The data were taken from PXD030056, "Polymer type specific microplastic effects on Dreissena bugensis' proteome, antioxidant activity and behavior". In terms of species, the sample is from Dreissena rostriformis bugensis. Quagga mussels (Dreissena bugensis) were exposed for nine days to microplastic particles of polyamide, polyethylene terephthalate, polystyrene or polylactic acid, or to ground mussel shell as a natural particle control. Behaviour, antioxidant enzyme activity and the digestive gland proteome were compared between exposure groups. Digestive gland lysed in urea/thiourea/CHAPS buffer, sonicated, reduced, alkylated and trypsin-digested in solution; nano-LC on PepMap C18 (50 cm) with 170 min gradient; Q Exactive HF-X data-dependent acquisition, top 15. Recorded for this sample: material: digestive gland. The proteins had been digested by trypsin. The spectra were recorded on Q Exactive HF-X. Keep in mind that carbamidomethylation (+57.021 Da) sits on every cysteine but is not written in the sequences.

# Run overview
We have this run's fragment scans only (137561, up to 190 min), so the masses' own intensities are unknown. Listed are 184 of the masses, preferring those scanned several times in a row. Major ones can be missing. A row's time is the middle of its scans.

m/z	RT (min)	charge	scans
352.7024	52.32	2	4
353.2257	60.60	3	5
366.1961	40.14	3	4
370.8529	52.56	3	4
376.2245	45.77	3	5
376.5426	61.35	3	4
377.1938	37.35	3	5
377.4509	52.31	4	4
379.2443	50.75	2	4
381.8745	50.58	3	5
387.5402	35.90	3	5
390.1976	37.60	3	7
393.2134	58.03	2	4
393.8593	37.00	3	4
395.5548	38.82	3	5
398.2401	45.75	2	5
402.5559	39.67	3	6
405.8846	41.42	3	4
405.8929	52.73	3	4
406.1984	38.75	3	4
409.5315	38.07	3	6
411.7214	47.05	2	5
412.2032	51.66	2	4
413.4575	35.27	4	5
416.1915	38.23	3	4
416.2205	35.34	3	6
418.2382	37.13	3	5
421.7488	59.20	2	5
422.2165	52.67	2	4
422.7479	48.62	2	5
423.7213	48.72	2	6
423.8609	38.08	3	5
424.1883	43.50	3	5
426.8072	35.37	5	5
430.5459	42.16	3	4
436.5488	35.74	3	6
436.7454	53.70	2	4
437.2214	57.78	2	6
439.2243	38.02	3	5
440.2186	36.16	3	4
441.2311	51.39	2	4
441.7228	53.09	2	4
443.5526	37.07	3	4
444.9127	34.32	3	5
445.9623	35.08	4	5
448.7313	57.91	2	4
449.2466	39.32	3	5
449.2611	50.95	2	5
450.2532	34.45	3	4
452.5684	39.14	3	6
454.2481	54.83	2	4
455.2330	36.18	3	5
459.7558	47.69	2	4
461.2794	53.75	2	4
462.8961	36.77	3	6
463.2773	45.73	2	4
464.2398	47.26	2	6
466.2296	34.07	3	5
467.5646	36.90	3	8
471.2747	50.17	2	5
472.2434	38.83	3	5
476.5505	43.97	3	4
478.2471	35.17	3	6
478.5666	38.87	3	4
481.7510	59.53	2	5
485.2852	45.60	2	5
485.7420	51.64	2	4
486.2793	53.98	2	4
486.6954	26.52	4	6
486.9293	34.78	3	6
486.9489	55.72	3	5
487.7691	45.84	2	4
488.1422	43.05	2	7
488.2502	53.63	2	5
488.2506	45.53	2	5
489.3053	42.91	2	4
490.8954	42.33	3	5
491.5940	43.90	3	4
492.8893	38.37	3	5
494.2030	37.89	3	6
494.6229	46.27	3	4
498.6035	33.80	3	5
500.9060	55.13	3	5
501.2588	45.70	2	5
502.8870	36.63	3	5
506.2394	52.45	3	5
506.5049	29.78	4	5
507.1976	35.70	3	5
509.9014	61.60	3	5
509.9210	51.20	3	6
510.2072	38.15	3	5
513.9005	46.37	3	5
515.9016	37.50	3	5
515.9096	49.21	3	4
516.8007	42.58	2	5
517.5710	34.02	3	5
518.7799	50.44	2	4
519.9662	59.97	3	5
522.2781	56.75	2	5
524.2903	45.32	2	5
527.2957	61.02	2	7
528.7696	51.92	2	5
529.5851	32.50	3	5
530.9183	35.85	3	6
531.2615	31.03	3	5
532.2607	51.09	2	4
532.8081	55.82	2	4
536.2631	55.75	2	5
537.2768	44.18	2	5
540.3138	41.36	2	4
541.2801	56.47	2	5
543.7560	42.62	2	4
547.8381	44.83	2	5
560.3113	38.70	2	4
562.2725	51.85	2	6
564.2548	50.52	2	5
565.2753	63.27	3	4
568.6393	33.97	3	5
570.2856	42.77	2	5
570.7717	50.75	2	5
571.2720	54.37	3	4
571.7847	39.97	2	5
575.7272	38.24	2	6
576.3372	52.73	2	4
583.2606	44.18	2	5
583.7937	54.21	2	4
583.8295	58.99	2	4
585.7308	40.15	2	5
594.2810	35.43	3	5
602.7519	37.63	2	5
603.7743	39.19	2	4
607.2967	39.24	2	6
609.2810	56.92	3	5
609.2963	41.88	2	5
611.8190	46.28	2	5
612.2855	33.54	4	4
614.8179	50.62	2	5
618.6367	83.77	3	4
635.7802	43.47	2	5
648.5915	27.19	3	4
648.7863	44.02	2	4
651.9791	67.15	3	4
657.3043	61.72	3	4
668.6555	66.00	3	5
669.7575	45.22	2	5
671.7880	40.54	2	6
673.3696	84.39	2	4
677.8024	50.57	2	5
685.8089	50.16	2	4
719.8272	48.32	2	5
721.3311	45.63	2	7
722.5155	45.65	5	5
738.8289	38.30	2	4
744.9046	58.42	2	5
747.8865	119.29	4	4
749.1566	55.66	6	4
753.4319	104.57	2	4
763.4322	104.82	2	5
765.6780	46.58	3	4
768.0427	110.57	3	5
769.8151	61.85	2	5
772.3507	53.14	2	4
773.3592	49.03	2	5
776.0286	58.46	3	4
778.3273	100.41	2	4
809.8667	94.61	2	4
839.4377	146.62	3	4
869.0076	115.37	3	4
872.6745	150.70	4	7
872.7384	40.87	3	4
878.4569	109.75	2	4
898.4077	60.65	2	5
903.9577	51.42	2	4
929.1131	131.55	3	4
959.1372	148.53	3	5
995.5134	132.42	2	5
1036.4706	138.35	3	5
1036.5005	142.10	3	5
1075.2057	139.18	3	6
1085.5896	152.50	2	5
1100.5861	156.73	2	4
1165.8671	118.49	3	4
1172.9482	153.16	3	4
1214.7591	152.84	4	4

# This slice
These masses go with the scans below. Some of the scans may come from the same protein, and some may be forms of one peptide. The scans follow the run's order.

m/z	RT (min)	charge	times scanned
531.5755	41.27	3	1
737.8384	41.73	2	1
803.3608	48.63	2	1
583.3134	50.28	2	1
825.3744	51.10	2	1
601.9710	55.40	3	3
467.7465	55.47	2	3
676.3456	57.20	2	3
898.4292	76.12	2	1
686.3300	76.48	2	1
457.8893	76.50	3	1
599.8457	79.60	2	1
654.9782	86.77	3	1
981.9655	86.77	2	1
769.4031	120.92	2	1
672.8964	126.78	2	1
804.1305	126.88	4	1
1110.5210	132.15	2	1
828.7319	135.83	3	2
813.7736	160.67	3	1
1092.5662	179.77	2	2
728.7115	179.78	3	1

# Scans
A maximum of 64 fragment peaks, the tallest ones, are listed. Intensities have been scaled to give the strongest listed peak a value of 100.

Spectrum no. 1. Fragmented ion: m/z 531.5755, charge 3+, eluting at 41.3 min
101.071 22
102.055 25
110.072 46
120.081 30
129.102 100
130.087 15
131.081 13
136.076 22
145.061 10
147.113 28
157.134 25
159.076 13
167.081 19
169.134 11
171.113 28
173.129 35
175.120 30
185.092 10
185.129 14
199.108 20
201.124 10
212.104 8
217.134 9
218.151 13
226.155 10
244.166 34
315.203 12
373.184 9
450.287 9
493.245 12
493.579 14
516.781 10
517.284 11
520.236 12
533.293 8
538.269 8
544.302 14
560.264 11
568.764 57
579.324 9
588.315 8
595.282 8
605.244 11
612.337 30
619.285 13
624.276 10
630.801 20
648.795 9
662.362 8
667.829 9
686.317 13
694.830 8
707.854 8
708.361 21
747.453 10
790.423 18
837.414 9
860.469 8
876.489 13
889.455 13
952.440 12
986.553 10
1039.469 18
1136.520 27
Possible peptides: no confident match

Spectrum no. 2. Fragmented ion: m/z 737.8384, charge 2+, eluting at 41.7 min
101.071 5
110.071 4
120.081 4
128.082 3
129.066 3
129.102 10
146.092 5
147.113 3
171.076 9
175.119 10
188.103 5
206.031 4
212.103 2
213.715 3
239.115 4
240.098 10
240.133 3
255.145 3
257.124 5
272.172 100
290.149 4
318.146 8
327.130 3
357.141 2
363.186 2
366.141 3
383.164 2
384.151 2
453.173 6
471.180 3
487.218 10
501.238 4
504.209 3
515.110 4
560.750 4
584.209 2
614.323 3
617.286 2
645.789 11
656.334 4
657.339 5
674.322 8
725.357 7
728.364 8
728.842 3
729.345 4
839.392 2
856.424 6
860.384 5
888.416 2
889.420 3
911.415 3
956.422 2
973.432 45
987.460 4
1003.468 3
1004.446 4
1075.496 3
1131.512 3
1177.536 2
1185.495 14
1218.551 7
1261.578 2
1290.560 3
Possible peptides:
  QQSGSMQNINDPR (high, 99%)
Ions assigned:
101.071 5 a1
110.071 4 ?
120.081 4 ?
128.082 3 ?
129.066 3 ?
129.102 10 ?
146.092 5 ?
147.113 3 ?
171.076 9 ?
175.119 10 y1
188.103 5 ?
206.031 4 ?
212.103 2 ?
213.715 3 ?
239.115 4 b2-H2O
240.098 10 b2-NH3
240.133 3 ?
255.145 3 y2-NH3
257.124 5 b2
272.172 100 y2
290.149 4 ?
318.146 8 ?
327.130 3 b3-NH3
357.141 2 ?
363.186 2 ?
366.141 3 ?
383.164 2 b4-H2O
384.151 2 b4-NH3
453.173 6 ?
471.180 3 b5-NH3
487.218 10 ?
501.238 4 y4
504.209 3 ?
515.110 4 ?
560.750 4 ?
584.209 2 ?
614.323 3 y5
617.286 2 ?
645.789 11 ?
656.334 4 ?
657.339 5 ?
674.322 8 ?
725.357 7 ?
728.364 8 y6
728.842 3 precursor-H2O++
729.345 4 precursor-H2O++ M+1
839.392 2 y7-NH3
856.424 6 y7
860.384 5 ?
888.416 2 ?
889.420 3 ?
911.415 3 ?
956.422 2 b9-H2O
973.432 45 ?
987.460 4 y8
1003.468 3 ?
1004.446 4 ?
1075.496 3 ?
1131.512 3 y10
1177.536 2 ?
1185.495 14 b11-H2O
1218.551 7 y11
1261.578 2 ?
1290.560 3 ?

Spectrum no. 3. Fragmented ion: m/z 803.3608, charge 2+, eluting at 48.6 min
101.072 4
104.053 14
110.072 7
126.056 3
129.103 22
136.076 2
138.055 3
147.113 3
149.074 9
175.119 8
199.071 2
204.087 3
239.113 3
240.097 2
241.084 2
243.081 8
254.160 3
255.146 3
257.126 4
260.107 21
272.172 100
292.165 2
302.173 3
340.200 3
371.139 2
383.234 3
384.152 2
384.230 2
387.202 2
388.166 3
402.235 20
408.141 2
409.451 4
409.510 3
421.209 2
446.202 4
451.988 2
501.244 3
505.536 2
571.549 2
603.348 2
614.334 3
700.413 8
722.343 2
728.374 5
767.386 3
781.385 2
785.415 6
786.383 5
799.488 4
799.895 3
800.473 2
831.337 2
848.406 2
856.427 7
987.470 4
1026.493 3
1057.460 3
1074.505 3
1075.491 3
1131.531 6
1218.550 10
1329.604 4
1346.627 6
Relative to scan 2, this peptide measures about 131.04 Da heavier. Shared peaks include scan 2's y2, y4, y5, y6, y7, y8, y10 and y11. Shifted by that mass: that scan's b2 to 388.166 (b3 here).
Possible peptides:
  MQQSGSMQNINDPR (high, 99%)
Ions assigned:
101.072 4 imm Q
104.053 14 imm M
110.072 7 ?
126.056 3 ?
129.103 22 ?
136.076 2 ?
138.055 3 ?
147.113 3 ?
149.074 9 ?
175.119 8 y1
199.071 2 ?
204.087 3 ?
239.113 3 ?
240.097 2 ?
241.084 2 ?
243.081 8 b2-NH3
254.160 3 y2-H2O
255.146 3 y2-NH3
257.126 4 int(QQ)
260.107 21 b2
272.172 100 y2
292.165 2 ?
302.173 3 ?
340.200 3 ?
371.139 2 b3-NH3
383.234 3 ?
384.152 2 ?
384.230 2 ?
387.202 2 y3
388.166 3 b3
402.235 20 ?
408.141 2 ?
409.451 4 ?
409.510 3 ?
421.209 2 ?
446.202 4 ?
451.988 2 ?
501.244 3 y4
505.536 2 ?
571.549 2 ?
603.348 2 ?
614.334 3 y5
700.413 8 ?
722.343 2 ?
728.374 5 y6
767.386 3 ?
781.385 2 ?
785.415 6 ?
786.383 5 ?
799.488 4 ?
799.895 3 ?
800.473 2 ?
831.337 2 ?
848.406 2 ?
856.427 7 y7
987.470 4 y8
1026.493 3 ?
1057.460 3 y9-NH3
1074.505 3 y9
1075.491 3 ?
1131.531 6 y10
1218.550 10 y11
1329.604 4 y12-NH3
1346.627 6 y12

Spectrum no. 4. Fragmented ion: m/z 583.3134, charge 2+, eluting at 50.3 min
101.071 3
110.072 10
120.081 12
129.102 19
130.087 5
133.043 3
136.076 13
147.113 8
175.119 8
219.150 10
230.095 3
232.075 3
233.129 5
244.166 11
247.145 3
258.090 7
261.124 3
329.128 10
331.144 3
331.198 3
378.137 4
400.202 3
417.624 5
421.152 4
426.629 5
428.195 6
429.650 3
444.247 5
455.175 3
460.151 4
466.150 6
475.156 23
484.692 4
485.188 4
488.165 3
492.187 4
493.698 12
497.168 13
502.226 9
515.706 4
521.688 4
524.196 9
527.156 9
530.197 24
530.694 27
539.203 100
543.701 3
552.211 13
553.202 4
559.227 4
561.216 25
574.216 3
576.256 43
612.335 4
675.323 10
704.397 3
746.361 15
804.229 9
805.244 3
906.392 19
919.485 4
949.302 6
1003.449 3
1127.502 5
Possible peptides:
  VFNTSTQIQK (very low, 30%)
Ions assigned:
101.071 3 imm Q
110.072 10 ?
120.081 12 imm F
129.102 19 y1-H2O
130.087 5 y1-NH3
133.043 3 ?
136.076 13 ?
147.113 8 y1
175.119 8 ?
219.150 10 a2
230.095 3 ?
232.075 3 ?
233.129 5 ?
244.166 11 ?
247.145 3 b2
258.090 7 ?
261.124 3 ?
329.128 10 ?
331.144 3 ?
331.198 3 ?
378.137 4 ?
400.202 3 ?
417.624 5 ?
421.152 4 ?
426.629 5 ?
428.195 6 ?
429.650 3 ?
444.247 5 ?
455.175 3 ?
460.151 4 ?
466.150 6 ?
475.156 23 ?
484.692 4 ?
485.188 4 ?
488.165 3 ?
492.187 4 ?
493.698 12 ?
497.168 13 ?
502.226 9 ?
515.706 4 ?
521.688 4 ?
524.196 9 ?
527.156 9 ?
530.197 24 ?
530.694 27 ?
539.203 100 ?
543.701 3 ?
552.211 13 ?
553.202 4 ?
559.227 4 ?
561.216 25 ?
574.216 3 ?
576.256 43 ?
612.335 4 ?
675.323 10 ?
704.397 3 y6
746.361 15 ?
804.229 9 ?
805.244 3 ?
906.392 19 ?
919.485 4 y8
949.302 6 ?
1003.449 3 ?
1127.502 5 ?

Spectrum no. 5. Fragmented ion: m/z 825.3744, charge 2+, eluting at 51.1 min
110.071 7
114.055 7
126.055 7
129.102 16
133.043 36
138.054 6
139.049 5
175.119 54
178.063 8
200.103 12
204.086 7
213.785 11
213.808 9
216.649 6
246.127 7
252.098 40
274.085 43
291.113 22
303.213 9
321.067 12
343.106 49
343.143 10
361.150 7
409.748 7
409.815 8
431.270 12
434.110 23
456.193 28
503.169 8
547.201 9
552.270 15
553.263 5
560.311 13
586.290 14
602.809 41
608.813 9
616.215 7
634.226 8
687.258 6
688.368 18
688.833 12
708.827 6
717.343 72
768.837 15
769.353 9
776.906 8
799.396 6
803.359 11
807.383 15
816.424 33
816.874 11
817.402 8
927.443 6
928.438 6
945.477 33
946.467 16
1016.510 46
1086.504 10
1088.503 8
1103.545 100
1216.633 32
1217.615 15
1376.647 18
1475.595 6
Possible peptides:
  [Acetyl]-ACCLSAEQQEQKR (high, 99%)
Ions assigned:
110.071 7 ?
114.055 7 b1
126.055 7 ?
129.102 16 ?
133.043 36 imm C(cam)
138.054 6 ?
139.049 5 ?
175.119 54 y1
178.063 8 ?
200.103 12 ?
204.086 7 ?
213.785 11 ?
213.808 9 ?
216.649 6 ?
246.127 7 ?
252.098 40 ?
274.085 43 b2
291.113 22 ?
303.213 9 y2
321.067 12 int(CC)
343.106 49 ?
343.143 10 int(CLS-H2O)
361.150 7 int(CLS)
409.748 7 ?
409.815 8 ?
431.270 12 y3
434.110 23 b3
456.193 28 ?
503.169 8 ?
547.201 9 b4
552.270 15 y9++
553.263 5 ?
560.311 13 y4
586.290 14 ?
602.809 41 ?
608.813 9 y10++
616.215 7 b5-H2O
634.226 8 b5
687.258 6 b6-H2O
688.368 18 y5
688.833 12 y11++
708.827 6 ?
717.343 72 ?
768.837 15 y12++
769.353 9 ?
776.906 8 ?
799.396 6 y6-NH3
803.359 11 ?
807.383 15 ?
816.424 33 y6
816.874 11 precursor-NH3++
817.402 8 ?
927.443 6 ?
928.438 6 y7-NH3
945.477 33 y7
946.467 16 ?
1016.510 46 y8
1086.504 10 y9-NH3
1088.503 8 ?
1103.545 100 y9
1216.633 32 y10
1217.615 15 ?
1376.647 18 y11
1475.595 6 ?

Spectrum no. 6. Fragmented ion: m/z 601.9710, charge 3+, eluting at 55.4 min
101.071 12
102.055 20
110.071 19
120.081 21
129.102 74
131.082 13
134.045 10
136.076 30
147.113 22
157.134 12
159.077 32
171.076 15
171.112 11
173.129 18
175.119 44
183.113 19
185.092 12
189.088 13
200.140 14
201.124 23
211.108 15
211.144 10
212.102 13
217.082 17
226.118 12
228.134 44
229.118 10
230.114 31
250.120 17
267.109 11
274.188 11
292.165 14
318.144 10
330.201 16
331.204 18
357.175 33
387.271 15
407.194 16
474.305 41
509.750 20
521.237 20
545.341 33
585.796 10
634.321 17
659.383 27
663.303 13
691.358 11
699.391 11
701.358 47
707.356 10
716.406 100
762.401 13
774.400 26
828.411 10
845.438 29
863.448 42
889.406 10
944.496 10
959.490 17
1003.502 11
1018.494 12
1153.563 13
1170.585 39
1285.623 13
Possible peptides:
  INYKDPNNEGNASLVR (high, 99%)
Ions assigned:
101.071 12 ?
102.055 20 imm E
110.071 19 ?
120.081 21 ?
129.102 74 ?
131.082 13 int(AS-CO)
134.045 10 ?
136.076 30 imm Y
147.113 22 ?
157.134 12 ?
159.077 32 int(AS)
171.076 15 ?
171.112 11 ?
173.129 18 int(SL-CO)
175.119 44 y1
183.113 19 int(SL-H2O)
185.092 12 ?
189.088 13 ?
200.140 14 a2
201.124 23 int(SL)
211.108 15 b2-NH3
211.144 10 ?
212.102 13 int(PN)
217.082 17 ?
226.118 12 ?
228.134 44 b2
229.118 10 ?
230.114 31 ?
250.120 17 ?
267.109 11 ?
274.188 11 y2
292.165 14 int(YK)
318.144 10 ?
330.201 16 ?
331.204 18 ?
357.175 33 ?
387.271 15 y3
407.194 16 int(YKD)
474.305 41 y4
509.750 20 ?
521.237 20 int(NYKD)
545.341 33 y5
585.796 10 y11++
634.321 17 b5
659.383 27 y6
663.303 13 ?
691.358 11 ?
699.391 11 ?
701.358 47 ?
707.356 10 y13++
716.406 100 y7
762.401 13 ?
774.400 26 ?
828.411 10 ?
845.438 29 ?
863.448 42 ?
889.406 10 ?
944.496 10 ?
959.490 17 y9
1003.502 11 ?
1018.494 12 ?
1153.563 13 y11-NH3
1170.585 39 y11
1285.623 13 y12

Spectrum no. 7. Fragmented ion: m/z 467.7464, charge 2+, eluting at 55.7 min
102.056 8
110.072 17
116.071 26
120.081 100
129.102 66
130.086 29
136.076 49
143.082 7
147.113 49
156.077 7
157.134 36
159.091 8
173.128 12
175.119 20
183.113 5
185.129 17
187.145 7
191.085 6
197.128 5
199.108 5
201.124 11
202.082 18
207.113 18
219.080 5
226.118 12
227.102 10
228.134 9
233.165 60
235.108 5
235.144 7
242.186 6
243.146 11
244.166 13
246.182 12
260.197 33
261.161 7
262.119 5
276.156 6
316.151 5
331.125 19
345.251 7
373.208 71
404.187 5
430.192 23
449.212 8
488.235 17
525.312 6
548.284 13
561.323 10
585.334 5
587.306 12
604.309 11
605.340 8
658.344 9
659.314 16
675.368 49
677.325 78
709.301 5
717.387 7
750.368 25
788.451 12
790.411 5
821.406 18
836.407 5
Possible peptides:
  LAYVDPEK (high, 99%)
Ions assigned:
102.056 8 imm E
110.072 17 ?
116.071 26 ?
120.081 100 ?
129.102 66 y1-H2O
130.086 29 y1-NH3
136.076 49 imm Y
143.082 7 ?
147.113 49 y1
156.077 7 ?
157.134 36 a2
159.091 8 ?
173.128 12 ?
175.119 20 ?
183.113 5 ?
185.129 17 b2
187.145 7 ?
191.085 6 ?
197.128 5 ?
199.108 5 ?
201.124 11 ?
202.082 18 ?
207.113 18 ?
219.080 5 ?
226.118 12 ?
227.102 10 ?
228.134 9 ?
233.165 60 ?
235.108 5 ?
235.144 7 ?
242.186 6 ?
243.146 11 ?
244.166 13 ?
246.182 12 ?
260.197 33 ?
261.161 7 ?
262.119 5 ?
276.156 6 y2
316.151 5 ?
331.125 19 ?
345.251 7 ?
373.208 71 y3
404.187 5 ?
430.192 23 ?
449.212 8 ?
488.235 17 y4
525.312 6 ?
548.284 13 ?
561.323 10 ?
585.334 5 ?
587.306 12 y5
604.309 11 ?
605.340 8 ?
658.344 9 ?
659.314 16 ?
675.368 49 ?
677.325 78 ?
709.301 5 ?
717.387 7 ?
750.368 25 y6
788.451 12 ?
790.411 5 ?
821.406 18 y7
836.407 5 ?

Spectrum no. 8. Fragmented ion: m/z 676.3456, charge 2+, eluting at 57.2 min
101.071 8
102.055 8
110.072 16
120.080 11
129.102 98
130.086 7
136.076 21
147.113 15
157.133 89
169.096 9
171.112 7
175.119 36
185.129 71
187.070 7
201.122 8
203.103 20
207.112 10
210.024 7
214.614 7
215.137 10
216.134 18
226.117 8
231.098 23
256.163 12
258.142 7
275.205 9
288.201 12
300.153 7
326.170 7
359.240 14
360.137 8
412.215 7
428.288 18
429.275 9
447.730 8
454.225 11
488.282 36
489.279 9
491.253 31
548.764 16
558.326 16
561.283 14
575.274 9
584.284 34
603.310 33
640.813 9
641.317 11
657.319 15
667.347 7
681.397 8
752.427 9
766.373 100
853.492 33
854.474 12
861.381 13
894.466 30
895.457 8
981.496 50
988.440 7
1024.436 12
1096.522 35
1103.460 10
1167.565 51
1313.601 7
Possible peptides:
  KP[Oxidation]ESKYDEALR (medium, 75%)
Ions assigned:
101.071 8 ?
102.055 8 imm E
110.072 16 ?
120.080 11 ?
129.102 98 ?
130.086 7 ?
136.076 21 imm Y
147.113 15 ?
157.133 89 ?
169.096 9 ?
171.112 7 ?
175.119 36 y1
185.129 71 ?
187.070 7 ?
201.122 8 ?
203.103 20 ?
207.112 10 ?
210.024 7 ?
214.614 7 ?
215.137 10 ?
216.134 18 ?
226.117 8 ?
231.098 23 ?
256.163 12 ?
258.142 7 ?
275.205 9 ?
288.201 12 y2
300.153 7 ?
326.170 7 ?
359.240 14 y3
360.137 8 ?
412.215 7 ?
428.288 18 ?
429.275 9 ?
447.730 8 ?
454.225 11 ?
488.282 36 y4
489.279 9 ?
491.253 31 y8++
548.764 16 ?
558.326 16 ?
561.283 14 ?
575.274 9 ?
584.284 34 ?
603.310 33 y5
640.813 9 ?
641.317 11 ?
657.319 15 ?
667.347 7 precursor-H2O++
681.397 8 ?
752.427 9 ?
766.373 100 y6
853.492 33 ?
854.474 12 ?
861.381 13 ?
894.466 30 y7
895.457 8 ?
981.496 50 y8
988.440 7 ?
1024.436 12 ?
1096.522 35 ?
1103.460 10 ?
1167.565 51 ?
1313.601 7 ?

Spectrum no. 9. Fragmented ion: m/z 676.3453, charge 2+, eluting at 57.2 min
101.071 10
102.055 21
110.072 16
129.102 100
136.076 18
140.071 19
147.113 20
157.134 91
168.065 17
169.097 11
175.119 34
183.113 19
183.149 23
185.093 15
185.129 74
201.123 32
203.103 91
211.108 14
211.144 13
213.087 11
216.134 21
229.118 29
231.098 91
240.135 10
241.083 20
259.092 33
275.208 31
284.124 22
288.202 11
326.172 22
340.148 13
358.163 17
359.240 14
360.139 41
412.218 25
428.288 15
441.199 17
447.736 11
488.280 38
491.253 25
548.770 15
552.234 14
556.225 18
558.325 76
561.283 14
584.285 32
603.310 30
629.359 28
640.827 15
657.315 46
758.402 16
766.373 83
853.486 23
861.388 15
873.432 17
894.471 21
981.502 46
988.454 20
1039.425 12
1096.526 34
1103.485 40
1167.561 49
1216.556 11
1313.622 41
Possible peptides:
  KP[Oxidation]ESKYDEALR (medium, 70%)
Ions assigned:
101.071 10 ?
102.055 21 imm E
110.072 16 ?
129.102 100 ?
136.076 18 imm Y
140.071 19 ?
147.113 20 ?
157.134 91 ?
168.065 17 ?
169.097 11 ?
175.119 34 y1
183.113 19 ?
183.149 23 ?
185.093 15 ?
185.129 74 ?
201.123 32 ?
203.103 91 ?
211.108 14 ?
211.144 13 ?
213.087 11 ?
216.134 21 ?
229.118 29 ?
231.098 91 ?
240.135 10 ?
241.083 20 ?
259.092 33 ?
275.208 31 ?
284.124 22 ?
288.202 11 y2
326.172 22 ?
340.148 13 ?
358.163 17 ?
359.240 14 y3
360.139 41 ?
412.218 25 ?
428.288 15 ?
441.199 17 b4-NH3
447.736 11 y7++
488.280 38 y4
491.253 25 y8++
548.770 15 ?
552.234 14 ?
556.225 18 ?
558.325 76 ?
561.283 14 ?
584.285 32 ?
603.310 30 y5
629.359 28 ?
640.827 15 ?
657.315 46 ?
758.402 16 ?
766.373 83 y6
853.486 23 ?
861.388 15 ?
873.432 17 ?
894.471 21 y7
981.502 46 y8
988.454 20 ?
1039.425 12 ?
1096.526 34 ?
1103.485 40 ?
1167.561 49 ?
1216.556 11 ?
1313.622 41 ?

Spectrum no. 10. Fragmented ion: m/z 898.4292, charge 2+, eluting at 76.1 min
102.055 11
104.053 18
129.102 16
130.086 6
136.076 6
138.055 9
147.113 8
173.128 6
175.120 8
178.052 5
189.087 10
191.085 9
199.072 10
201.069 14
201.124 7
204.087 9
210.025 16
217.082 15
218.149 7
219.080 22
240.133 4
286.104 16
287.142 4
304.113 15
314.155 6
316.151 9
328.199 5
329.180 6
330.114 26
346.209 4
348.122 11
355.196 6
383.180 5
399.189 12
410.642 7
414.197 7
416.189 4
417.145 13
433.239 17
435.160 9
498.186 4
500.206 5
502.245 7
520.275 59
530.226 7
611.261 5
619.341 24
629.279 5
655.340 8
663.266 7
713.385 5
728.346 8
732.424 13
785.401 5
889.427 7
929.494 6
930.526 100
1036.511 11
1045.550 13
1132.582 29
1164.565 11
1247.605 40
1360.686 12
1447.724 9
Possible peptides:
  MSESLDSDPTLVSSQAK isolated at M+1 (high, 99%)
Ions assigned:
102.055 11 imm E
104.053 18 imm M
129.102 16 y1-H2O
130.086 6 y1-NH3
136.076 6 ?
138.055 9 ?
147.113 8 y1
173.128 6 ?
175.120 8 ?
178.052 5 ?
189.087 10 int(SE-CO)
191.085 9 a2
199.072 10 int(SE-H2O)
201.069 14 b2-H2O
201.124 7 y2-NH3
204.087 9 ?
210.025 16 ?
217.082 15 int(SE)
218.149 7 y2
219.080 22 b2
240.133 4 ?
286.104 16 int(SES-H2O)
287.142 4 ?
304.113 15 int(SES)
314.155 6 ?
316.151 9 int(SLD)
328.199 5 y3-H2O
329.180 6 y3-NH3
330.114 26 b3-H2O
346.209 4 y3
348.122 11 b3
355.196 6 ?
383.180 5 ?
399.189 12 ?
410.642 7 ?
414.197 7 ?
416.189 4 ?
417.145 13 b4-H2O
433.239 17 y4
435.160 9 ?
498.186 4 ?
500.206 5 ?
502.245 7 ?
520.275 59 y5
530.226 7 b5-H2O
611.261 5 ?
619.341 24 y6
629.279 5 ?
655.340 8 ?
663.266 7 b6
713.385 5 ?
728.346 8 ?
732.424 13 y7
785.401 5 ?
889.427 7 ?
929.494 6 ?
930.526 100 y9
1036.511 11 ?
1045.550 13 y10
1132.582 29 y11
1164.565 11 ?
1247.605 40 y12
1360.686 12 y13
1447.724 9 y14

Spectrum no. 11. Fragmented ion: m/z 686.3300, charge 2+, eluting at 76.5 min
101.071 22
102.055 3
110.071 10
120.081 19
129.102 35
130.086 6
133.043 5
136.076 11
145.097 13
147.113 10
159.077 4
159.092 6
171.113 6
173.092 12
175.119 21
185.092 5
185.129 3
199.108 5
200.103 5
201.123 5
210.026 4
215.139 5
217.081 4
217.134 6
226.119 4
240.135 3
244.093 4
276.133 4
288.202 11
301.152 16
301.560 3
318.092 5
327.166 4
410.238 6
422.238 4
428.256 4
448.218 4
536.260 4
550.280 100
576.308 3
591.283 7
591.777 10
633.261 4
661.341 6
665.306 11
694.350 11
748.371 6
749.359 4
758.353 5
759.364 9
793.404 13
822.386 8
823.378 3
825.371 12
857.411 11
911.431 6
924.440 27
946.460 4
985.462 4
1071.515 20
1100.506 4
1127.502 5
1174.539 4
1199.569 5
Possible peptides:
  TAQFMKDPMFR (high, 99%)
Ions assigned:
101.071 22 imm Q
102.055 3 ?
110.071 10 ?
120.081 19 imm F
129.102 35 ?
130.086 6 ?
133.043 5 ?
136.076 11 ?
145.097 13 a2
147.113 10 ?
159.077 4 ?
159.092 6 ?
171.113 6 ?
173.092 12 b2
175.119 21 y1
185.092 5 ?
185.129 3 ?
199.108 5 ?
200.103 5 int(AQ)
201.123 5 ?
210.026 4 ?
215.139 5 ?
217.081 4 ?
217.134 6 ?
226.119 4 ?
240.135 3 ?
244.093 4 ?
276.133 4 int(QF)
288.202 11 ?
301.152 16 b3
301.560 3 ?
318.092 5 ?
327.166 4 ?
410.238 6 ?
422.238 4 ?
428.256 4 ?
448.218 4 b4
536.260 4 y8++
550.280 100 y4
576.308 3 ?
591.283 7 y9-H2O++
591.777 10 y9-NH3++
633.261 4 ?
661.341 6 ?
665.306 11 y5
694.350 11 ?
748.371 6 ?
749.359 4 ?
758.353 5 ?
759.364 9 ?
793.404 13 y6
822.386 8 b7
823.378 3 ?
825.371 12 ?
857.411 11 ?
911.431 6 ?
924.440 27 y7
946.460 4 ?
985.462 4 ?
1071.515 20 y8
1100.506 4 ?
1127.502 5 ?
1174.539 4 ?
1199.569 5 y9

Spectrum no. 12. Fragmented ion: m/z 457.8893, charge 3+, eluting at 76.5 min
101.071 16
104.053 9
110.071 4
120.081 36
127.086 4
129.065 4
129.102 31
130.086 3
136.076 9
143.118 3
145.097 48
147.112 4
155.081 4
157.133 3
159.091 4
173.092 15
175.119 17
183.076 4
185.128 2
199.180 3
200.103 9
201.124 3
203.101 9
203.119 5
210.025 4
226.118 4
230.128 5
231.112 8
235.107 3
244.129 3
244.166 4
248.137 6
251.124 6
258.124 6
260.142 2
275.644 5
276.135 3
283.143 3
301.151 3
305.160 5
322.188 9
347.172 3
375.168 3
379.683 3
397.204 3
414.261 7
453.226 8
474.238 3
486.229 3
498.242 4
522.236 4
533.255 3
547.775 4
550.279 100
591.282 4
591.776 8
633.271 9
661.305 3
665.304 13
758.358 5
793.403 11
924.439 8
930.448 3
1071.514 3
Same neutral mass as scan 11, at another charge and at about the same time. Recurring here: that scan's b2, b3, y1, y4, y5, y6, y7 and y8.
Possible peptides:
  TAQFMKDPMFR (high, 99%)
Ions assigned:
101.071 16 imm Q
104.053 9 imm M
110.071 4 ?
120.081 36 imm F
127.086 4 ?
129.065 4 ?
129.102 31 ?
130.086 3 ?
136.076 9 ?
143.118 3 ?
145.097 48 a2
147.112 4 ?
155.081 4 b2-H2O
157.133 3 ?
159.091 4 ?
173.092 15 b2
175.119 17 y1
183.076 4 ?
185.128 2 ?
199.180 3 ?
200.103 9 int(AQ)
201.124 3 ?
203.101 9 ?
203.119 5 ?
210.025 4 ?
226.118 4 ?
230.128 5 ?
231.112 8 ?
235.107 3 ?
244.129 3 int(KD)
244.166 4 ?
248.137 6 int(QF-CO)
251.124 6 ?
258.124 6 ?
260.142 2 int(MK)
275.644 5 y4++
276.135 3 int(QF)
283.143 3 b3-H2O
301.151 3 b3
305.160 5 y2-NH3
322.188 9 y2
347.172 3 int(AQF)
375.168 3 int(MKD)
379.683 3 ?
397.204 3 y6++
414.261 7 ?
453.226 8 y3
474.238 3 ?
486.229 3 ?
498.242 4 ?
522.236 4 int(FMKD)
533.255 3 y4-NH3
547.775 4 ?
550.279 100 y4
591.282 4 y9-H2O++
591.776 8 y9-NH3++
633.271 9 ?
661.305 3 ?
665.304 13 y5
758.358 5 ?
793.403 11 y6
924.439 8 y7
930.448 3 ?
1071.514 3 y8

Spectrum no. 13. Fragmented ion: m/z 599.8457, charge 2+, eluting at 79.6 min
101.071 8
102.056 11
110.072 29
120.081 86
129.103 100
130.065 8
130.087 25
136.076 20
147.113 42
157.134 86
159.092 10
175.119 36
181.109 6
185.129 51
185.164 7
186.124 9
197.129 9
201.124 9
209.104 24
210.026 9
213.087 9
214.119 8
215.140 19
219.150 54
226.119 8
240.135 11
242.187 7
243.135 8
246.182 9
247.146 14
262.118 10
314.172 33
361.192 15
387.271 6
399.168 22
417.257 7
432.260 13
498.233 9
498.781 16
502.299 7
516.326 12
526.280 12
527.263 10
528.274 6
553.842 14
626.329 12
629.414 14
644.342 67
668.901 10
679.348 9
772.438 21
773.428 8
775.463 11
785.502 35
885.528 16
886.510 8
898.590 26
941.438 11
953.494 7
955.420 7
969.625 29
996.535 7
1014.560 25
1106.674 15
Possible peptides:
  AIELKPDWVK (high, 99%)
Ions assigned:
101.071 8 ?
102.056 11 imm E
110.072 29 ?
120.081 86 ?
129.103 100 y1-H2O
130.065 8 ?
130.087 25 y1-NH3
136.076 20 ?
147.113 42 y1
157.134 86 a2
159.092 10 imm W
175.119 36 ?
181.109 6 ?
185.129 51 b2
185.164 7 ?
186.124 9 ?
197.129 9 ?
201.124 9 ?
209.104 24 ?
210.026 9 ?
213.087 9 ?
214.119 8 ?
215.140 19 ?
219.150 54 ?
226.119 8 ?
240.135 11 ?
242.187 7 ?
243.135 8 ?
246.182 9 y2
247.146 14 ?
262.118 10 ?
314.172 33 b3
361.192 15 ?
387.271 6 ?
399.168 22 int(PDW)
417.257 7 ?
432.260 13 y3
498.233 9 int(PDWV)
498.781 16 y8-H2O++
502.299 7 ?
516.326 12 ?
526.280 12 ?
527.263 10 int(KPDW)
528.274 6 ?
553.842 14 ?
626.329 12 y5-H2O
629.414 14 ?
644.342 67 y5
668.901 10 ?
679.348 9 ?
772.438 21 y6
773.428 8 ?
775.463 11 ?
785.502 35 ?
885.528 16 y7
886.510 8 ?
898.590 26 ?
941.438 11 ?
953.494 7 ?
955.420 7 ?
969.625 29 ?
996.535 7 ?
1014.560 25 y8
1106.674 15 ?
Likely interfering peptide: VFNVTQHALGVIVNKR (3+, m/z 599.02): y1 = 175.119; b2 = 247.146; y3 = 417.257; y4 = 516.326; y5 = 629.414; y7 = 785.502; y8 = 898.590; y9 = 969.625

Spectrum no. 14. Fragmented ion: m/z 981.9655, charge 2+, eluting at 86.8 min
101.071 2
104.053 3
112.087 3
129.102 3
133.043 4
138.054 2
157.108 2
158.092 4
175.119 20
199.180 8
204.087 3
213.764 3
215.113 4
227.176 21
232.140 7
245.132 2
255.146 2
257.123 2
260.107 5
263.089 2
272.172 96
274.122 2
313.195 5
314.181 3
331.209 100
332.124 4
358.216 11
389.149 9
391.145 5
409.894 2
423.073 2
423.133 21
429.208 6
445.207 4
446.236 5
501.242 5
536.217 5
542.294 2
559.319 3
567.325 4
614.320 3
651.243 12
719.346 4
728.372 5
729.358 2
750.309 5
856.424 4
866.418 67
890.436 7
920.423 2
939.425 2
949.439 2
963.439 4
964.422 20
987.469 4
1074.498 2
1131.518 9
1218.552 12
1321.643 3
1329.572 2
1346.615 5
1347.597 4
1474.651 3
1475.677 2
Compared with scan 3, the neutral mass is about 357.21 Da heavier. The peaks in common include scan 3's y5, y6, y7, y8, y9, y10, y11 and y12.
Possible peptides:
  ILMMQQSGSMQNINDPR (high, 99%)
Ions assigned:
101.071 2 imm Q
104.053 3 imm M
112.087 3 imm R-NH3
129.102 3 ?
133.043 4 ?
138.054 2 ?
157.108 2 y1-H2O
158.092 4 y1-NH3
175.119 20 y1
199.180 8 a2
204.087 3 ?
213.764 3 ?
215.113 4 ?
227.176 21 b2
232.140 7 ?
245.132 2 ?
255.146 2 y2-NH3
257.123 2 ?
260.107 5 ?
263.089 2 ?
272.172 96 y2
274.122 2 ?
313.195 5 ?
314.181 3 ?
331.209 100 ?
332.124 4 ?
358.216 11 b3
389.149 9 ?
391.145 5 int(MMQ)
409.894 2 ?
423.073 2 ?
423.133 21 ?
429.208 6 ?
445.207 4 ?
446.236 5 ?
501.242 5 y4
536.217 5 ?
542.294 2 ?
559.319 3 ?
567.325 4 ?
614.320 3 y5
651.243 12 ?
719.346 4 ?
728.372 5 y6
729.358 2 ?
750.309 5 ?
856.424 4 y7
866.418 67 ?
890.436 7 ?
920.423 2 ?
939.425 2 ?
949.439 2 ?
963.439 4 ?
964.422 20 ?
987.469 4 y8
1074.498 2 y9
1131.518 9 y10
1218.552 12 y11
1321.643 3 ?
1329.572 2 y12-NH3
1346.615 5 y12
1347.597 4 ?
1474.651 3 ?
1475.677 2 ?

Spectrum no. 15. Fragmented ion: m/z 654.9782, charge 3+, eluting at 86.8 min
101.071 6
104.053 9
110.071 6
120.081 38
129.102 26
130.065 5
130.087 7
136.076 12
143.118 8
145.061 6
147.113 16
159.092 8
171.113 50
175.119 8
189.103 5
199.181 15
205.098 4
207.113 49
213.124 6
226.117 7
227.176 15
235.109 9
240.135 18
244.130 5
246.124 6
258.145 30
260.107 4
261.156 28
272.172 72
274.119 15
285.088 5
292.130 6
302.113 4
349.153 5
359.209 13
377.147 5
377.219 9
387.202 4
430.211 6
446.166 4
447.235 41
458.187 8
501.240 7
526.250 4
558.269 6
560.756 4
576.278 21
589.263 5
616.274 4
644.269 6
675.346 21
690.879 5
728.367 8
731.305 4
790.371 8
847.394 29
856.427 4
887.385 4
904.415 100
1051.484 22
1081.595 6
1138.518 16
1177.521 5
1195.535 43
Same neutral mass as scan 14, in a different charge state and at about the same time. Recurring here: that scan's b2, y1, y2, y4, y6 and y7.
Possible peptides:
  ILMMQQSGSMQNINDPR (fairly high, 90%)
Ions assigned:
101.071 6 imm Q
104.053 9 imm M
110.071 6 ?
120.081 38 ?
129.102 26 ?
130.065 5 ?
130.087 7 ?
136.076 12 ?
143.118 8 ?
145.061 6 ?
147.113 16 ?
159.092 8 ?
171.113 50 ?
175.119 8 y1
189.103 5 ?
199.181 15 a2
205.098 4 ?
207.113 49 ?
213.124 6 ?
226.117 7 ?
227.176 15 b2
235.109 9 ?
240.135 18 ?
244.130 5 ?
246.124 6 ?
258.145 30 ?
260.107 4 ?
261.156 28 ?
272.172 72 y2
274.119 15 ?
285.088 5 ?
292.130 6 ?
302.113 4 ?
349.153 5 ?
359.209 13 ?
377.147 5 ?
377.219 9 ?
387.202 4 y3
430.211 6 ?
446.166 4 ?
447.235 41 ?
458.187 8 ?
501.240 7 y4
526.250 4 ?
558.269 6 ?
560.756 4 ?
576.278 21 ?
589.263 5 ?
616.274 4 ?
644.269 6 ?
675.346 21 ?
690.879 5 ?
728.367 8 y6
731.305 4 ?
790.371 8 ?
847.394 29 ?
856.427 4 y7
887.385 4 ?
904.415 100 ?
1051.484 22 ?
1081.595 6 ?
1138.518 16 ?
1177.521 5 ?
1195.535 43 ?
Likely interfering peptide: IGSFGGDVEWNK (2+, m/z 654.82): y1 = 147.113; b2 = 171.113; b3 = 258.145; y2 = 261.156; y3 = 447.235; y4 = 576.278; y5 = 675.346; y6 = 790.371; y7 = 847.394; y8 = 904.415; y9 = 1051.484; y10 = 1138.518; y11 = 1195.535

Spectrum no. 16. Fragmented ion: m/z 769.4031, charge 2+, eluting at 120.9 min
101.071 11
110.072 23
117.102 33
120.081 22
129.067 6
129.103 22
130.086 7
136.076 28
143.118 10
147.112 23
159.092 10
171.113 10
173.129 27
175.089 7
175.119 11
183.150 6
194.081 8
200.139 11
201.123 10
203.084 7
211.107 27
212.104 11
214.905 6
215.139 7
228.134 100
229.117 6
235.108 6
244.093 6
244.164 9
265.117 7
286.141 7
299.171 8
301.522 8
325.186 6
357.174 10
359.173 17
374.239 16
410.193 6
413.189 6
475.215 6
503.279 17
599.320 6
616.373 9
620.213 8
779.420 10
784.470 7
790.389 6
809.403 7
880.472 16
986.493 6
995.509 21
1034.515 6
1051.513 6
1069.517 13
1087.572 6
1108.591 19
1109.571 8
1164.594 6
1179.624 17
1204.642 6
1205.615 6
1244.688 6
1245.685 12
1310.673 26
Possible peptides:
  VQMALDTYIENIK (high, 99%)
Ions assigned:
101.071 11 imm Q
110.072 23 ?
117.102 33 ?
120.081 22 ?
129.067 6 ?
129.103 22 y1-H2O
130.086 7 y1-NH3
136.076 28 imm Y
143.118 10 ?
147.112 23 y1
159.092 10 ?
171.113 10 ?
173.129 27 ?
175.089 7 int(MA-CO)
175.119 11 ?
183.150 6 ?
194.081 8 ?
200.139 11 a2
201.123 10 int(LD-CO)
203.084 7 int(MA)
211.107 27 b2-NH3
212.104 11 ?
214.905 6 ?
215.139 7 ?
228.134 100 b2
229.117 6 int(LD)
235.108 6 ?
244.093 6 int(EN)
244.164 9 ?
265.117 7 int(TY)
286.141 7 ?
299.171 8 ?
301.522 8 ?
325.186 6 ?
357.174 10 int(IEN)
359.173 17 b3
374.239 16 y3
410.193 6 ?
413.189 6 b4-NH3
475.215 6 ?
503.279 17 y4
599.320 6 ?
616.373 9 y5
620.213 8 ?
779.420 10 y6
784.470 7 ?
790.389 6 ?
809.403 7 ?
880.472 16 y7
986.493 6 ?
995.509 21 y8
1034.515 6 ?
1051.513 6 ?
1069.517 13 ?
1087.572 6 ?
1108.591 19 y9
1109.571 8 ?
1164.594 6 ?
1179.624 17 y10
1204.642 6 ?
1205.615 6 ?
1244.688 6 ?
1245.685 12 ?
1310.673 26 y11

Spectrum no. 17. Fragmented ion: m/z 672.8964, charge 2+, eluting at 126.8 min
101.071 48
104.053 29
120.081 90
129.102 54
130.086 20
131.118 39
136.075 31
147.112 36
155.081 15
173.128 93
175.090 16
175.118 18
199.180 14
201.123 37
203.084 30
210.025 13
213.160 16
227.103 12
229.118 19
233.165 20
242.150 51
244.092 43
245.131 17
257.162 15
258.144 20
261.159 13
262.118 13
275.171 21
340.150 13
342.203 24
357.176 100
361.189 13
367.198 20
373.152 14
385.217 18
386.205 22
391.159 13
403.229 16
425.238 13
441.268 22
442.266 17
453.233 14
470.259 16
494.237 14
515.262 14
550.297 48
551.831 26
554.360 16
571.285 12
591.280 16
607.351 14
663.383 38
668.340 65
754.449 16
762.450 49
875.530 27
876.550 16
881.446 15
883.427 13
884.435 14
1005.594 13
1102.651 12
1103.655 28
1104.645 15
Possible peptides:
  IQDLIVLFQQK (high, 99%)
Ions assigned:
101.071 48 imm Q
104.053 29 ?
120.081 90 imm F
129.102 54 y1-H2O
130.086 20 y1-NH3
131.118 39 ?
136.075 31 ?
147.112 36 y1
155.081 15 ?
173.128 93 ?
175.090 16 ?
175.118 18 ?
199.180 14 ?
201.123 37 ?
203.084 30 ?
210.025 13 ?
213.160 16 ?
227.103 12 ?
229.118 19 ?
233.165 20 ?
242.150 51 b2
244.092 43 ?
245.131 17 ?
257.162 15 y2-H2O
258.144 20 y2-NH3
261.159 13 ?
262.118 13 ?
275.171 21 y2
340.150 13 b3-NH3
342.203 24 int(DLI)
357.176 100 b3
361.189 13 ?
367.198 20 ?
373.152 14 ?
385.217 18 y3-H2O
386.205 22 y3-NH3
391.159 13 ?
403.229 16 y3
425.238 13 ?
441.268 22 int(DLIV)
442.266 17 a4
453.233 14 b4-NH3
470.259 16 b4
494.237 14 ?
515.262 14 ?
550.297 48 y4
551.831 26 ?
554.360 16 ?
571.285 12 ?
591.280 16 ?
607.351 14 y10-H2O++
663.383 38 y5
668.340 65 ?
754.449 16 ?
762.450 49 y6
875.530 27 y7
876.550 16 ?
881.446 15 ?
883.427 13 ?
884.435 14 ?
1005.594 13 ?
1102.651 12 ?
1103.655 28 y9
1104.645 15 ?

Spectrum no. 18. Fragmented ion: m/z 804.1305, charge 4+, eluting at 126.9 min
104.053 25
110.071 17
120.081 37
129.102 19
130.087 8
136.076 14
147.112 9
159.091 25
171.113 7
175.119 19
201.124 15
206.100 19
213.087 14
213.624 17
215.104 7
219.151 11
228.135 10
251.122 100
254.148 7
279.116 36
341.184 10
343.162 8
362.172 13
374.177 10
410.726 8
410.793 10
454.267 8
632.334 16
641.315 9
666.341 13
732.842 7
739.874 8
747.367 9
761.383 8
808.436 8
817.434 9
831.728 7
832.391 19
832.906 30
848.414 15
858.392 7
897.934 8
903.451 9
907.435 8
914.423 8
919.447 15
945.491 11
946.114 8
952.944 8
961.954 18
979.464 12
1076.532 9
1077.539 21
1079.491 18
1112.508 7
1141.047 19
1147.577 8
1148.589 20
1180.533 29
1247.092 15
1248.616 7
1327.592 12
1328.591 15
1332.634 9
Possible peptides:
  MFVDLNPDPDKIIYSHFTCATDTENIR isolated at M+1 (fairly high, 90%)
  MFVDLN[Deamidated]PDPDKIIYSHFTCATDTENIR (very low, 5%)
Ions assigned under the best match:
104.053 25 imm M
110.071 17 imm H
120.081 37 imm F
129.102 19 ?
130.087 8 ?
136.076 14 imm Y
147.112 9 ?
159.091 25 ?
171.113 7 ?
175.119 19 y1
201.124 15 ?
206.100 19 ?
213.087 14 int(PD)
213.624 17 ?
215.104 7 int(VD)
219.151 11 ?
228.135 10 int(LN)
251.122 100 a2
254.148 7 ?
279.116 36 b2
341.184 10 int(PDK)
343.162 8 int(DLN)
362.172 13 int(FVD)
374.177 10 ?
410.726 8 ?
410.793 10 ?
454.267 8 int(PDKI)
632.334 16 y5
641.315 9 ?
666.341 13 ?
732.842 7 y12++
739.874 8 ?
747.367 9 y6
761.383 8 ?
808.436 8 ?
817.434 9 ?
831.728 7 y21+++
832.391 19 ?
832.906 30 ?
848.414 15 y7
858.392 7 ?
897.934 8 ?
903.451 9 ?
907.435 8 y23+++
914.423 8 y15++
919.447 15 y8
945.491 11 ?
946.114 8 ?
952.944 8 ?
961.954 18 y16-H2O++
979.464 12 ?
1076.532 9 ?
1077.539 21 ?
1079.491 18 y9
1112.508 7 ?
1141.047 19 y19++
1147.577 8 ?
1148.589 20 ?
1180.533 29 y10
1247.092 15 y21++
1248.616 7 ?
1327.592 12 y11
1328.591 15 y11 M+1
1332.634 9 b23-H2O++

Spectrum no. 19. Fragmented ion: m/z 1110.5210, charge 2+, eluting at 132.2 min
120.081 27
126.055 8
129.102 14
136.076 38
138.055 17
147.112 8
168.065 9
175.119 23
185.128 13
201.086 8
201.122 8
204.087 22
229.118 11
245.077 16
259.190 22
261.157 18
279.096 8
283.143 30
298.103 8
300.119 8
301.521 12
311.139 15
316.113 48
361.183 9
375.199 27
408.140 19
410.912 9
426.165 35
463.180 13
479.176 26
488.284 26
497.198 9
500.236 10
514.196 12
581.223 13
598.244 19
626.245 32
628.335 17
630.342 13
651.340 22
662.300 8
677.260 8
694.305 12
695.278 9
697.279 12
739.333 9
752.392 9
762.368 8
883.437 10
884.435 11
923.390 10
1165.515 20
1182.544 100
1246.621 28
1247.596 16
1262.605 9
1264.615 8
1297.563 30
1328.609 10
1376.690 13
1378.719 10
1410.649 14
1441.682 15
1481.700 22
Possible peptides:
  FYDEAIALDPSDMTYLNNK (fairly high, 90%)
Ions assigned:
120.081 27 imm F
126.055 8 ?
129.102 14 y1-H2O
136.076 38 imm Y
138.055 17 ?
147.112 8 y1
168.065 9 ?
175.119 23 ?
185.128 13 int(AI)
201.086 8 int(EA)
201.122 8 int(LD-CO)
204.087 22 ?
229.118 11 int(LD)
245.077 16 int(DE)
259.190 22 ?
261.157 18 y2
279.096 8 int(YD)
283.143 30 a2
298.103 8 int(DEA-H2O)
300.119 8 int(DPS)
301.521 12 ?
311.139 15 b2
316.113 48 int(DEA)
361.183 9 ?
375.199 27 y3
408.140 19 int(YDE)
410.912 9 ?
426.165 35 b3
463.180 13 ?
479.176 26 int(YDEA)
488.284 26 y4
497.198 9 ?
500.236 10 ?
514.196 12 ?
581.223 13 ?
598.244 19 ?
626.245 32 b5
628.335 17 ?
630.342 13 ?
651.340 22 y5
662.300 8 ?
677.260 8 ?
694.305 12 ?
695.278 9 ?
697.279 12 ?
739.333 9 b6
752.392 9 y6
762.368 8 ?
883.437 10 y7
884.435 11 y7 M+1
923.390 10 ?
1165.515 20 y10-NH3
1182.544 100 y10
1246.621 28 ?
1247.596 16 ?
1262.605 9 ?
1264.615 8 ?
1297.563 30 y11
1328.609 10 ?
1376.690 13 ?
1378.719 10 ?
1410.649 14 y12
1441.682 15 ?
1481.700 22 y13

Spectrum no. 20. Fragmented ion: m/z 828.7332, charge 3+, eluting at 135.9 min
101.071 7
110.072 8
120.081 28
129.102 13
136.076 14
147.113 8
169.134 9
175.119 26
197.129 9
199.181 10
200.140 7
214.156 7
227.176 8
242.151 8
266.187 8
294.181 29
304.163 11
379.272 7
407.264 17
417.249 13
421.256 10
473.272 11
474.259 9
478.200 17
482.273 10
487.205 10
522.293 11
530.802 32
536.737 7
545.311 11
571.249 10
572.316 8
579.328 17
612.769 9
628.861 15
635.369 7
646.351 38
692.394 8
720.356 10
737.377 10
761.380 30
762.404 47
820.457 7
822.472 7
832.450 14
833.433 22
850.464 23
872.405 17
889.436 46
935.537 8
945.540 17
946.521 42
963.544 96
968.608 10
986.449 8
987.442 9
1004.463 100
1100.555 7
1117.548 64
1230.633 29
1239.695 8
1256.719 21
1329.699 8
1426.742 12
Possible peptides: unknown

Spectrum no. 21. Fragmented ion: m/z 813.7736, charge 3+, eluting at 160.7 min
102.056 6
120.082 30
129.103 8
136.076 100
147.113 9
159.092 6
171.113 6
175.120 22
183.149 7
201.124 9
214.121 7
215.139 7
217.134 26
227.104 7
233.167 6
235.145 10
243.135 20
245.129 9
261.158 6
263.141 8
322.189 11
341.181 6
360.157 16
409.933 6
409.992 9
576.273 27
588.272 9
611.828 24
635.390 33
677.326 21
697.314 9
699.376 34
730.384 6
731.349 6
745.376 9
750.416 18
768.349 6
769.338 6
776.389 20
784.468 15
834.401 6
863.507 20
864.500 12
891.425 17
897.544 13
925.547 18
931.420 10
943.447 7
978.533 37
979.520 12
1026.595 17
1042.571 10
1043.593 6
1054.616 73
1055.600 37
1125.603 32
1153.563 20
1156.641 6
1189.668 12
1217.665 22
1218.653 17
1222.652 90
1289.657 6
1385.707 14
Possible peptides:
  VRSPTTGIIEYPFDLDSIIFR (fairly high, 90%)
Ions assigned:
102.056 6 imm E
120.082 30 imm F
129.103 8 ?
136.076 100 imm Y
147.113 9 ?
159.092 6 ?
171.113 6 int(GI)
175.120 22 y1
183.149 7 ?
201.124 9 int(SI)
214.121 7 ?
215.139 7 int(IE-CO)
217.134 26 int(PF-CO)
227.104 7 ?
233.167 6 ?
235.145 10 ?
243.135 20 int(IE)
245.129 9 int(PF)
261.158 6 ?
263.141 8 ?
322.189 11 y2
341.181 6 b7-H2O++
360.157 16 int(PFD)
409.933 6 ?
409.992 9 ?
576.273 27 ?
588.272 9 int(PFDLD)
611.828 24 y10++
635.390 33 y5
677.326 21 ?
697.314 9 ?
699.376 34 b7
730.384 6 ?
731.349 6 ?
745.376 9 ?
750.416 18 y6
768.349 6 ?
769.338 6 ?
776.389 20 ?
784.468 15 ?
834.401 6 ?
863.507 20 y7
864.500 12 ?
891.425 17 ?
897.544 13 ?
925.547 18 b9
931.420 10 ?
943.447 7 ?
978.533 37 y8
979.520 12 ?
1026.595 17 ?
1042.571 10 ?
1043.593 6 ?
1054.616 73 ?
1055.600 37 ?
1125.603 32 y9
1153.563 20 ?
1156.641 6 ?
1189.668 12 a11
1217.665 22 b11
1218.653 17 ?
1222.652 90 y10
1289.657 6 ?
1385.707 14 y11

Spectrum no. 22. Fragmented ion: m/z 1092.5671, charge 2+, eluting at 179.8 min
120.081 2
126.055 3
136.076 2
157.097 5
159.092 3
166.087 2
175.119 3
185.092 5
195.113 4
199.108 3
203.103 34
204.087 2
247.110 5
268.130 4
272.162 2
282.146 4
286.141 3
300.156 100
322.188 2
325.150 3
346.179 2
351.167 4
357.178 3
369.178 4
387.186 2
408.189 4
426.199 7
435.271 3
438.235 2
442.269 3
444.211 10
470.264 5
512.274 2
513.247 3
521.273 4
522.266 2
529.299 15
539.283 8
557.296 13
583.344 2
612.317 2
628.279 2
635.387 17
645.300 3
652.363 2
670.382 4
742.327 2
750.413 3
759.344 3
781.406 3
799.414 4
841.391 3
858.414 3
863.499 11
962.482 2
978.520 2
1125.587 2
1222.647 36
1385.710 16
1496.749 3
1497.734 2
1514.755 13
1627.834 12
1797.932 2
Against scan 21, this peptide measures about 255.18 Da lighter. Shared peaks include that scan's y2, y5, y6, y7, y8, y9, y10 and y11. Shifted by that mass: scan 21's b9 to 670.382 (b7 here), b11 to 962.482 (b9 here).
Possible peptides:
  SPTTGIIEYPFDLDSIIFR (high, 99%)
Ions assigned:
120.081 2 imm F
126.055 3 ?
136.076 2 imm Y
157.097 5 a2
159.092 3 ?
166.087 2 ?
175.119 3 y1
185.092 5 b2
195.113 4 ?
199.108 3 int(PT)
203.103 34 int(TT)
204.087 2 ?
247.110 5 ?
268.130 4 b3-H2O
272.162 2 int(TGI)
282.146 4 int(PTT-H2O)
286.141 3 b3
300.156 100 int(PTT)
322.188 2 y2
325.150 3 ?
346.179 2 ?
351.167 4 ?
357.178 3 int(PTTG)
369.178 4 b4-H2O
387.186 2 b4
408.189 4 int(YPF)
426.199 7 b5-H2O
435.271 3 y3
438.235 2 ?
442.269 3 ?
444.211 10 b5
470.264 5 int(PTTGI)
512.274 2 ?
513.247 3 ?
521.273 4 ?
522.266 2 ?
529.299 15 a6
539.283 8 b6-H2O
557.296 13 b6
583.344 2 int(PTTGII)
612.317 2 ?
628.279 2 ?
635.387 17 y5
645.300 3 ?
652.363 2 b7-H2O
670.382 4 b7
742.327 2 ?
750.413 3 y6
759.344 3 ?
781.406 3 b8-H2O
799.414 4 b8
841.391 3 ?
858.414 3 ?
863.499 11 y7
962.482 2 b9
978.520 2 y8
1125.587 2 y9
1222.647 36 y10
1385.710 16 y11
1496.749 3 y12-H2O
1497.734 2 y12-NH3
1514.755 13 y12
1627.834 12 y13
1797.932 2 y15

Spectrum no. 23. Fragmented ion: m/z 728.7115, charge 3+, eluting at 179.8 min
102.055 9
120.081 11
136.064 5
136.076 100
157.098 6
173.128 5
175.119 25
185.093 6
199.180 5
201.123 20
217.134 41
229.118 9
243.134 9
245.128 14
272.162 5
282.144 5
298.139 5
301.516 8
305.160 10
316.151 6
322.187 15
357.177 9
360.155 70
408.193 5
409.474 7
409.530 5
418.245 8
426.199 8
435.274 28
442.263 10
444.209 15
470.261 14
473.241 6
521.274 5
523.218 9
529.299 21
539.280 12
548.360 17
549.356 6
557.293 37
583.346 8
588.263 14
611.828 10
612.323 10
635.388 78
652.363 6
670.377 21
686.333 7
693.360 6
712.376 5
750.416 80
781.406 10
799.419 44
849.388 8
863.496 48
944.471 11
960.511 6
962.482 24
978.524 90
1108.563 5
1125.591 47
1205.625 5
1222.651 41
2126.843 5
Same neutral mass as scan 22, at another charge and at about the same time. Shared peaks include scan 22's y2, y3, y5, y6, y7, y8, y9 and y10.
Possible peptides:
  SPTTGIIEYPFDLDSIIFR (high, 99%)
Ions assigned:
102.055 9 imm E
120.081 11 imm F
136.064 5 ?
136.076 100 imm Y
157.098 6 a2
173.128 5 int(SI-CO)
175.119 25 y1
185.093 6 b2
199.180 5 ?
201.123 20 int(SI)
217.134 41 int(PF-CO)
229.118 9 int(DL)
243.134 9 int(IE)
245.128 14 int(PF)
272.162 5 int(TGI)
282.144 5 ?
298.139 5 int(LDS-H2O)
301.516 8 ?
305.160 10 y2-NH3
316.151 6 int(LDS)
322.187 15 y2
357.177 9 int(PTTG)
360.155 70 int(PFD)
408.193 5 int(YPF)
409.474 7 ?
409.530 5 ?
418.245 8 y3-NH3
426.199 8 b5-H2O
435.274 28 y3
442.263 10 ?
444.209 15 b5
470.261 14 int(PTTGI)
473.241 6 int(PFDL)
521.274 5 ?
523.218 9 int(YPFD)
529.299 21 a6
539.280 12 b6-H2O
548.360 17 y4
549.356 6 ?
557.293 37 b6
583.346 8 int(PTTGII)
588.263 14 int(PFDLD)
611.828 10 y10++
612.323 10 ?
635.388 78 y5
652.363 6 b7-H2O
670.377 21 b7
686.333 7 ?
693.360 6 y11++
712.376 5 ?
750.416 80 y6
781.406 10 b8-H2O
799.419 44 b8
849.388 8 ?
863.496 48 y7
944.471 11 b9-H2O
960.511 6 y8-H2O
962.482 24 b9
978.524 90 y8
1108.563 5 y9-NH3
1125.591 47 y9
1205.625 5 y10-NH3
1222.651 41 y10
2126.843 5 ?

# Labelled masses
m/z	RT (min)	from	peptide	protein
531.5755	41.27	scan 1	unassigned	-
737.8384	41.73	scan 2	QQSGSMQNINDPR	STI1/HOP DP domain-containing protein (A0A9D4QVU0)
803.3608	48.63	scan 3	MQQSGSMQNINDPR	STI1/HOP DP domain-containing protein (A0A9D4QVU0)
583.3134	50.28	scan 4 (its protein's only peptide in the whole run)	VFNTSTQIQK (only a guess)	t-SNARE coiled-coil homology domain-containing protein (A0A9D4KWU9), if the peptide is right (rests on one peptide)
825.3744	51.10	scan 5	[Acetyl]-ACCLSAEQQEQKR	Guanine nucleotide-binding protein subunit alpha (A0A9D4LWJ1)
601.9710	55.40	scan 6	INYKDPNNEGNASLVR	Guanine nucleotide-binding protein subunit alpha (A0A9D4LWJ1)
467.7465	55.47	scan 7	LAYVDPEK	STI1/HOP DP domain-containing protein (A0A9D4QVU0)
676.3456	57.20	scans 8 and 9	KP[Oxidation]ESKYDEALR (uncertain)	STI1/HOP DP domain-containing protein (A0A9D4QVU0), if the peptide is right
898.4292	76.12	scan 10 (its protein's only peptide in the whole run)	MSESLDSDPTLVSSQAK isolated at M+1	Ras-related protein Rab-3 (A0A9D4M2K0) (rests on one peptide)
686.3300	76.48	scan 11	TAQFMKDPMFR	STI1/HOP DP domain-containing protein (A0A9D4QVU0)
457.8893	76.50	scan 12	TAQFMKDPMFR	STI1/HOP DP domain-containing protein (A0A9D4QVU0)
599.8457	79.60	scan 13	AIELKPDWVK	STI1/HOP DP domain-containing protein (A0A9D4QVU0)
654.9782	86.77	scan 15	ILMMQQSGSMQNINDPR	STI1/HOP DP domain-containing protein (A0A9D4QVU0)
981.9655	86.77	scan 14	ILMMQQSGSMQNINDPR	STI1/HOP DP domain-containing protein (A0A9D4QVU0)
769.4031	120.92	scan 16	VQMALDTYIENIK	Uncharacterized protein (A0A9D4QR66)
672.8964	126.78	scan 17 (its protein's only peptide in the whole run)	IQDLIVLFQQK	EF-hand domain-containing protein (A0A9D3Z4I8) (rests on one peptide)
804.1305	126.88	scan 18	MFVDLNPDPDKIIYSHFTCATDTENIR isolated at M+1	Guanine nucleotide-binding protein subunit alpha (A0A9D4LWJ1)
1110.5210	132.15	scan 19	FYDEAIALDPSDMTYLNNK	STI1/HOP DP domain-containing protein (A0A9D4QVU0)
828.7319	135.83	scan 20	unassigned	-
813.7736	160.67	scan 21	VRSPTTGIIEYPFDLDSIIFR	Guanine nucleotide-binding protein subunit alpha (A0A9D4LWJ1)
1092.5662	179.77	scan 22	SPTTGIIEYPFDLDSIIFR	Guanine nucleotide-binding protein subunit alpha (A0A9D4LWJ1)
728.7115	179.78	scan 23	SPTTGIIEYPFDLDSIIFR	Guanine nucleotide-binding protein subunit alpha (A0A9D4LWJ1)

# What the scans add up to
- Scans 2, 3, 7, 11, 12, 13, 14, 15 and 19: 7 peptides of STI1/HOP DP domain-containing protein (DPMN_087679, A0A9D4QVU0, Dreissena polymorpha). These scans cover residues 62-71, 140-150, 153-169, 261-279 and 366-373 of its 399 residues. Scans 8 and 9 may belong here too.
- Scans 5, 6, 18, 21, 22 and 23: 5 peptides of Guanine nucleotide-binding protein subunit alpha (DPMN_029483, A0A9D4LWJ1, Dreissena polymorpha). These scans cover residues 2-14, 93-108, 178-198 and 308-334 of its 355 residues.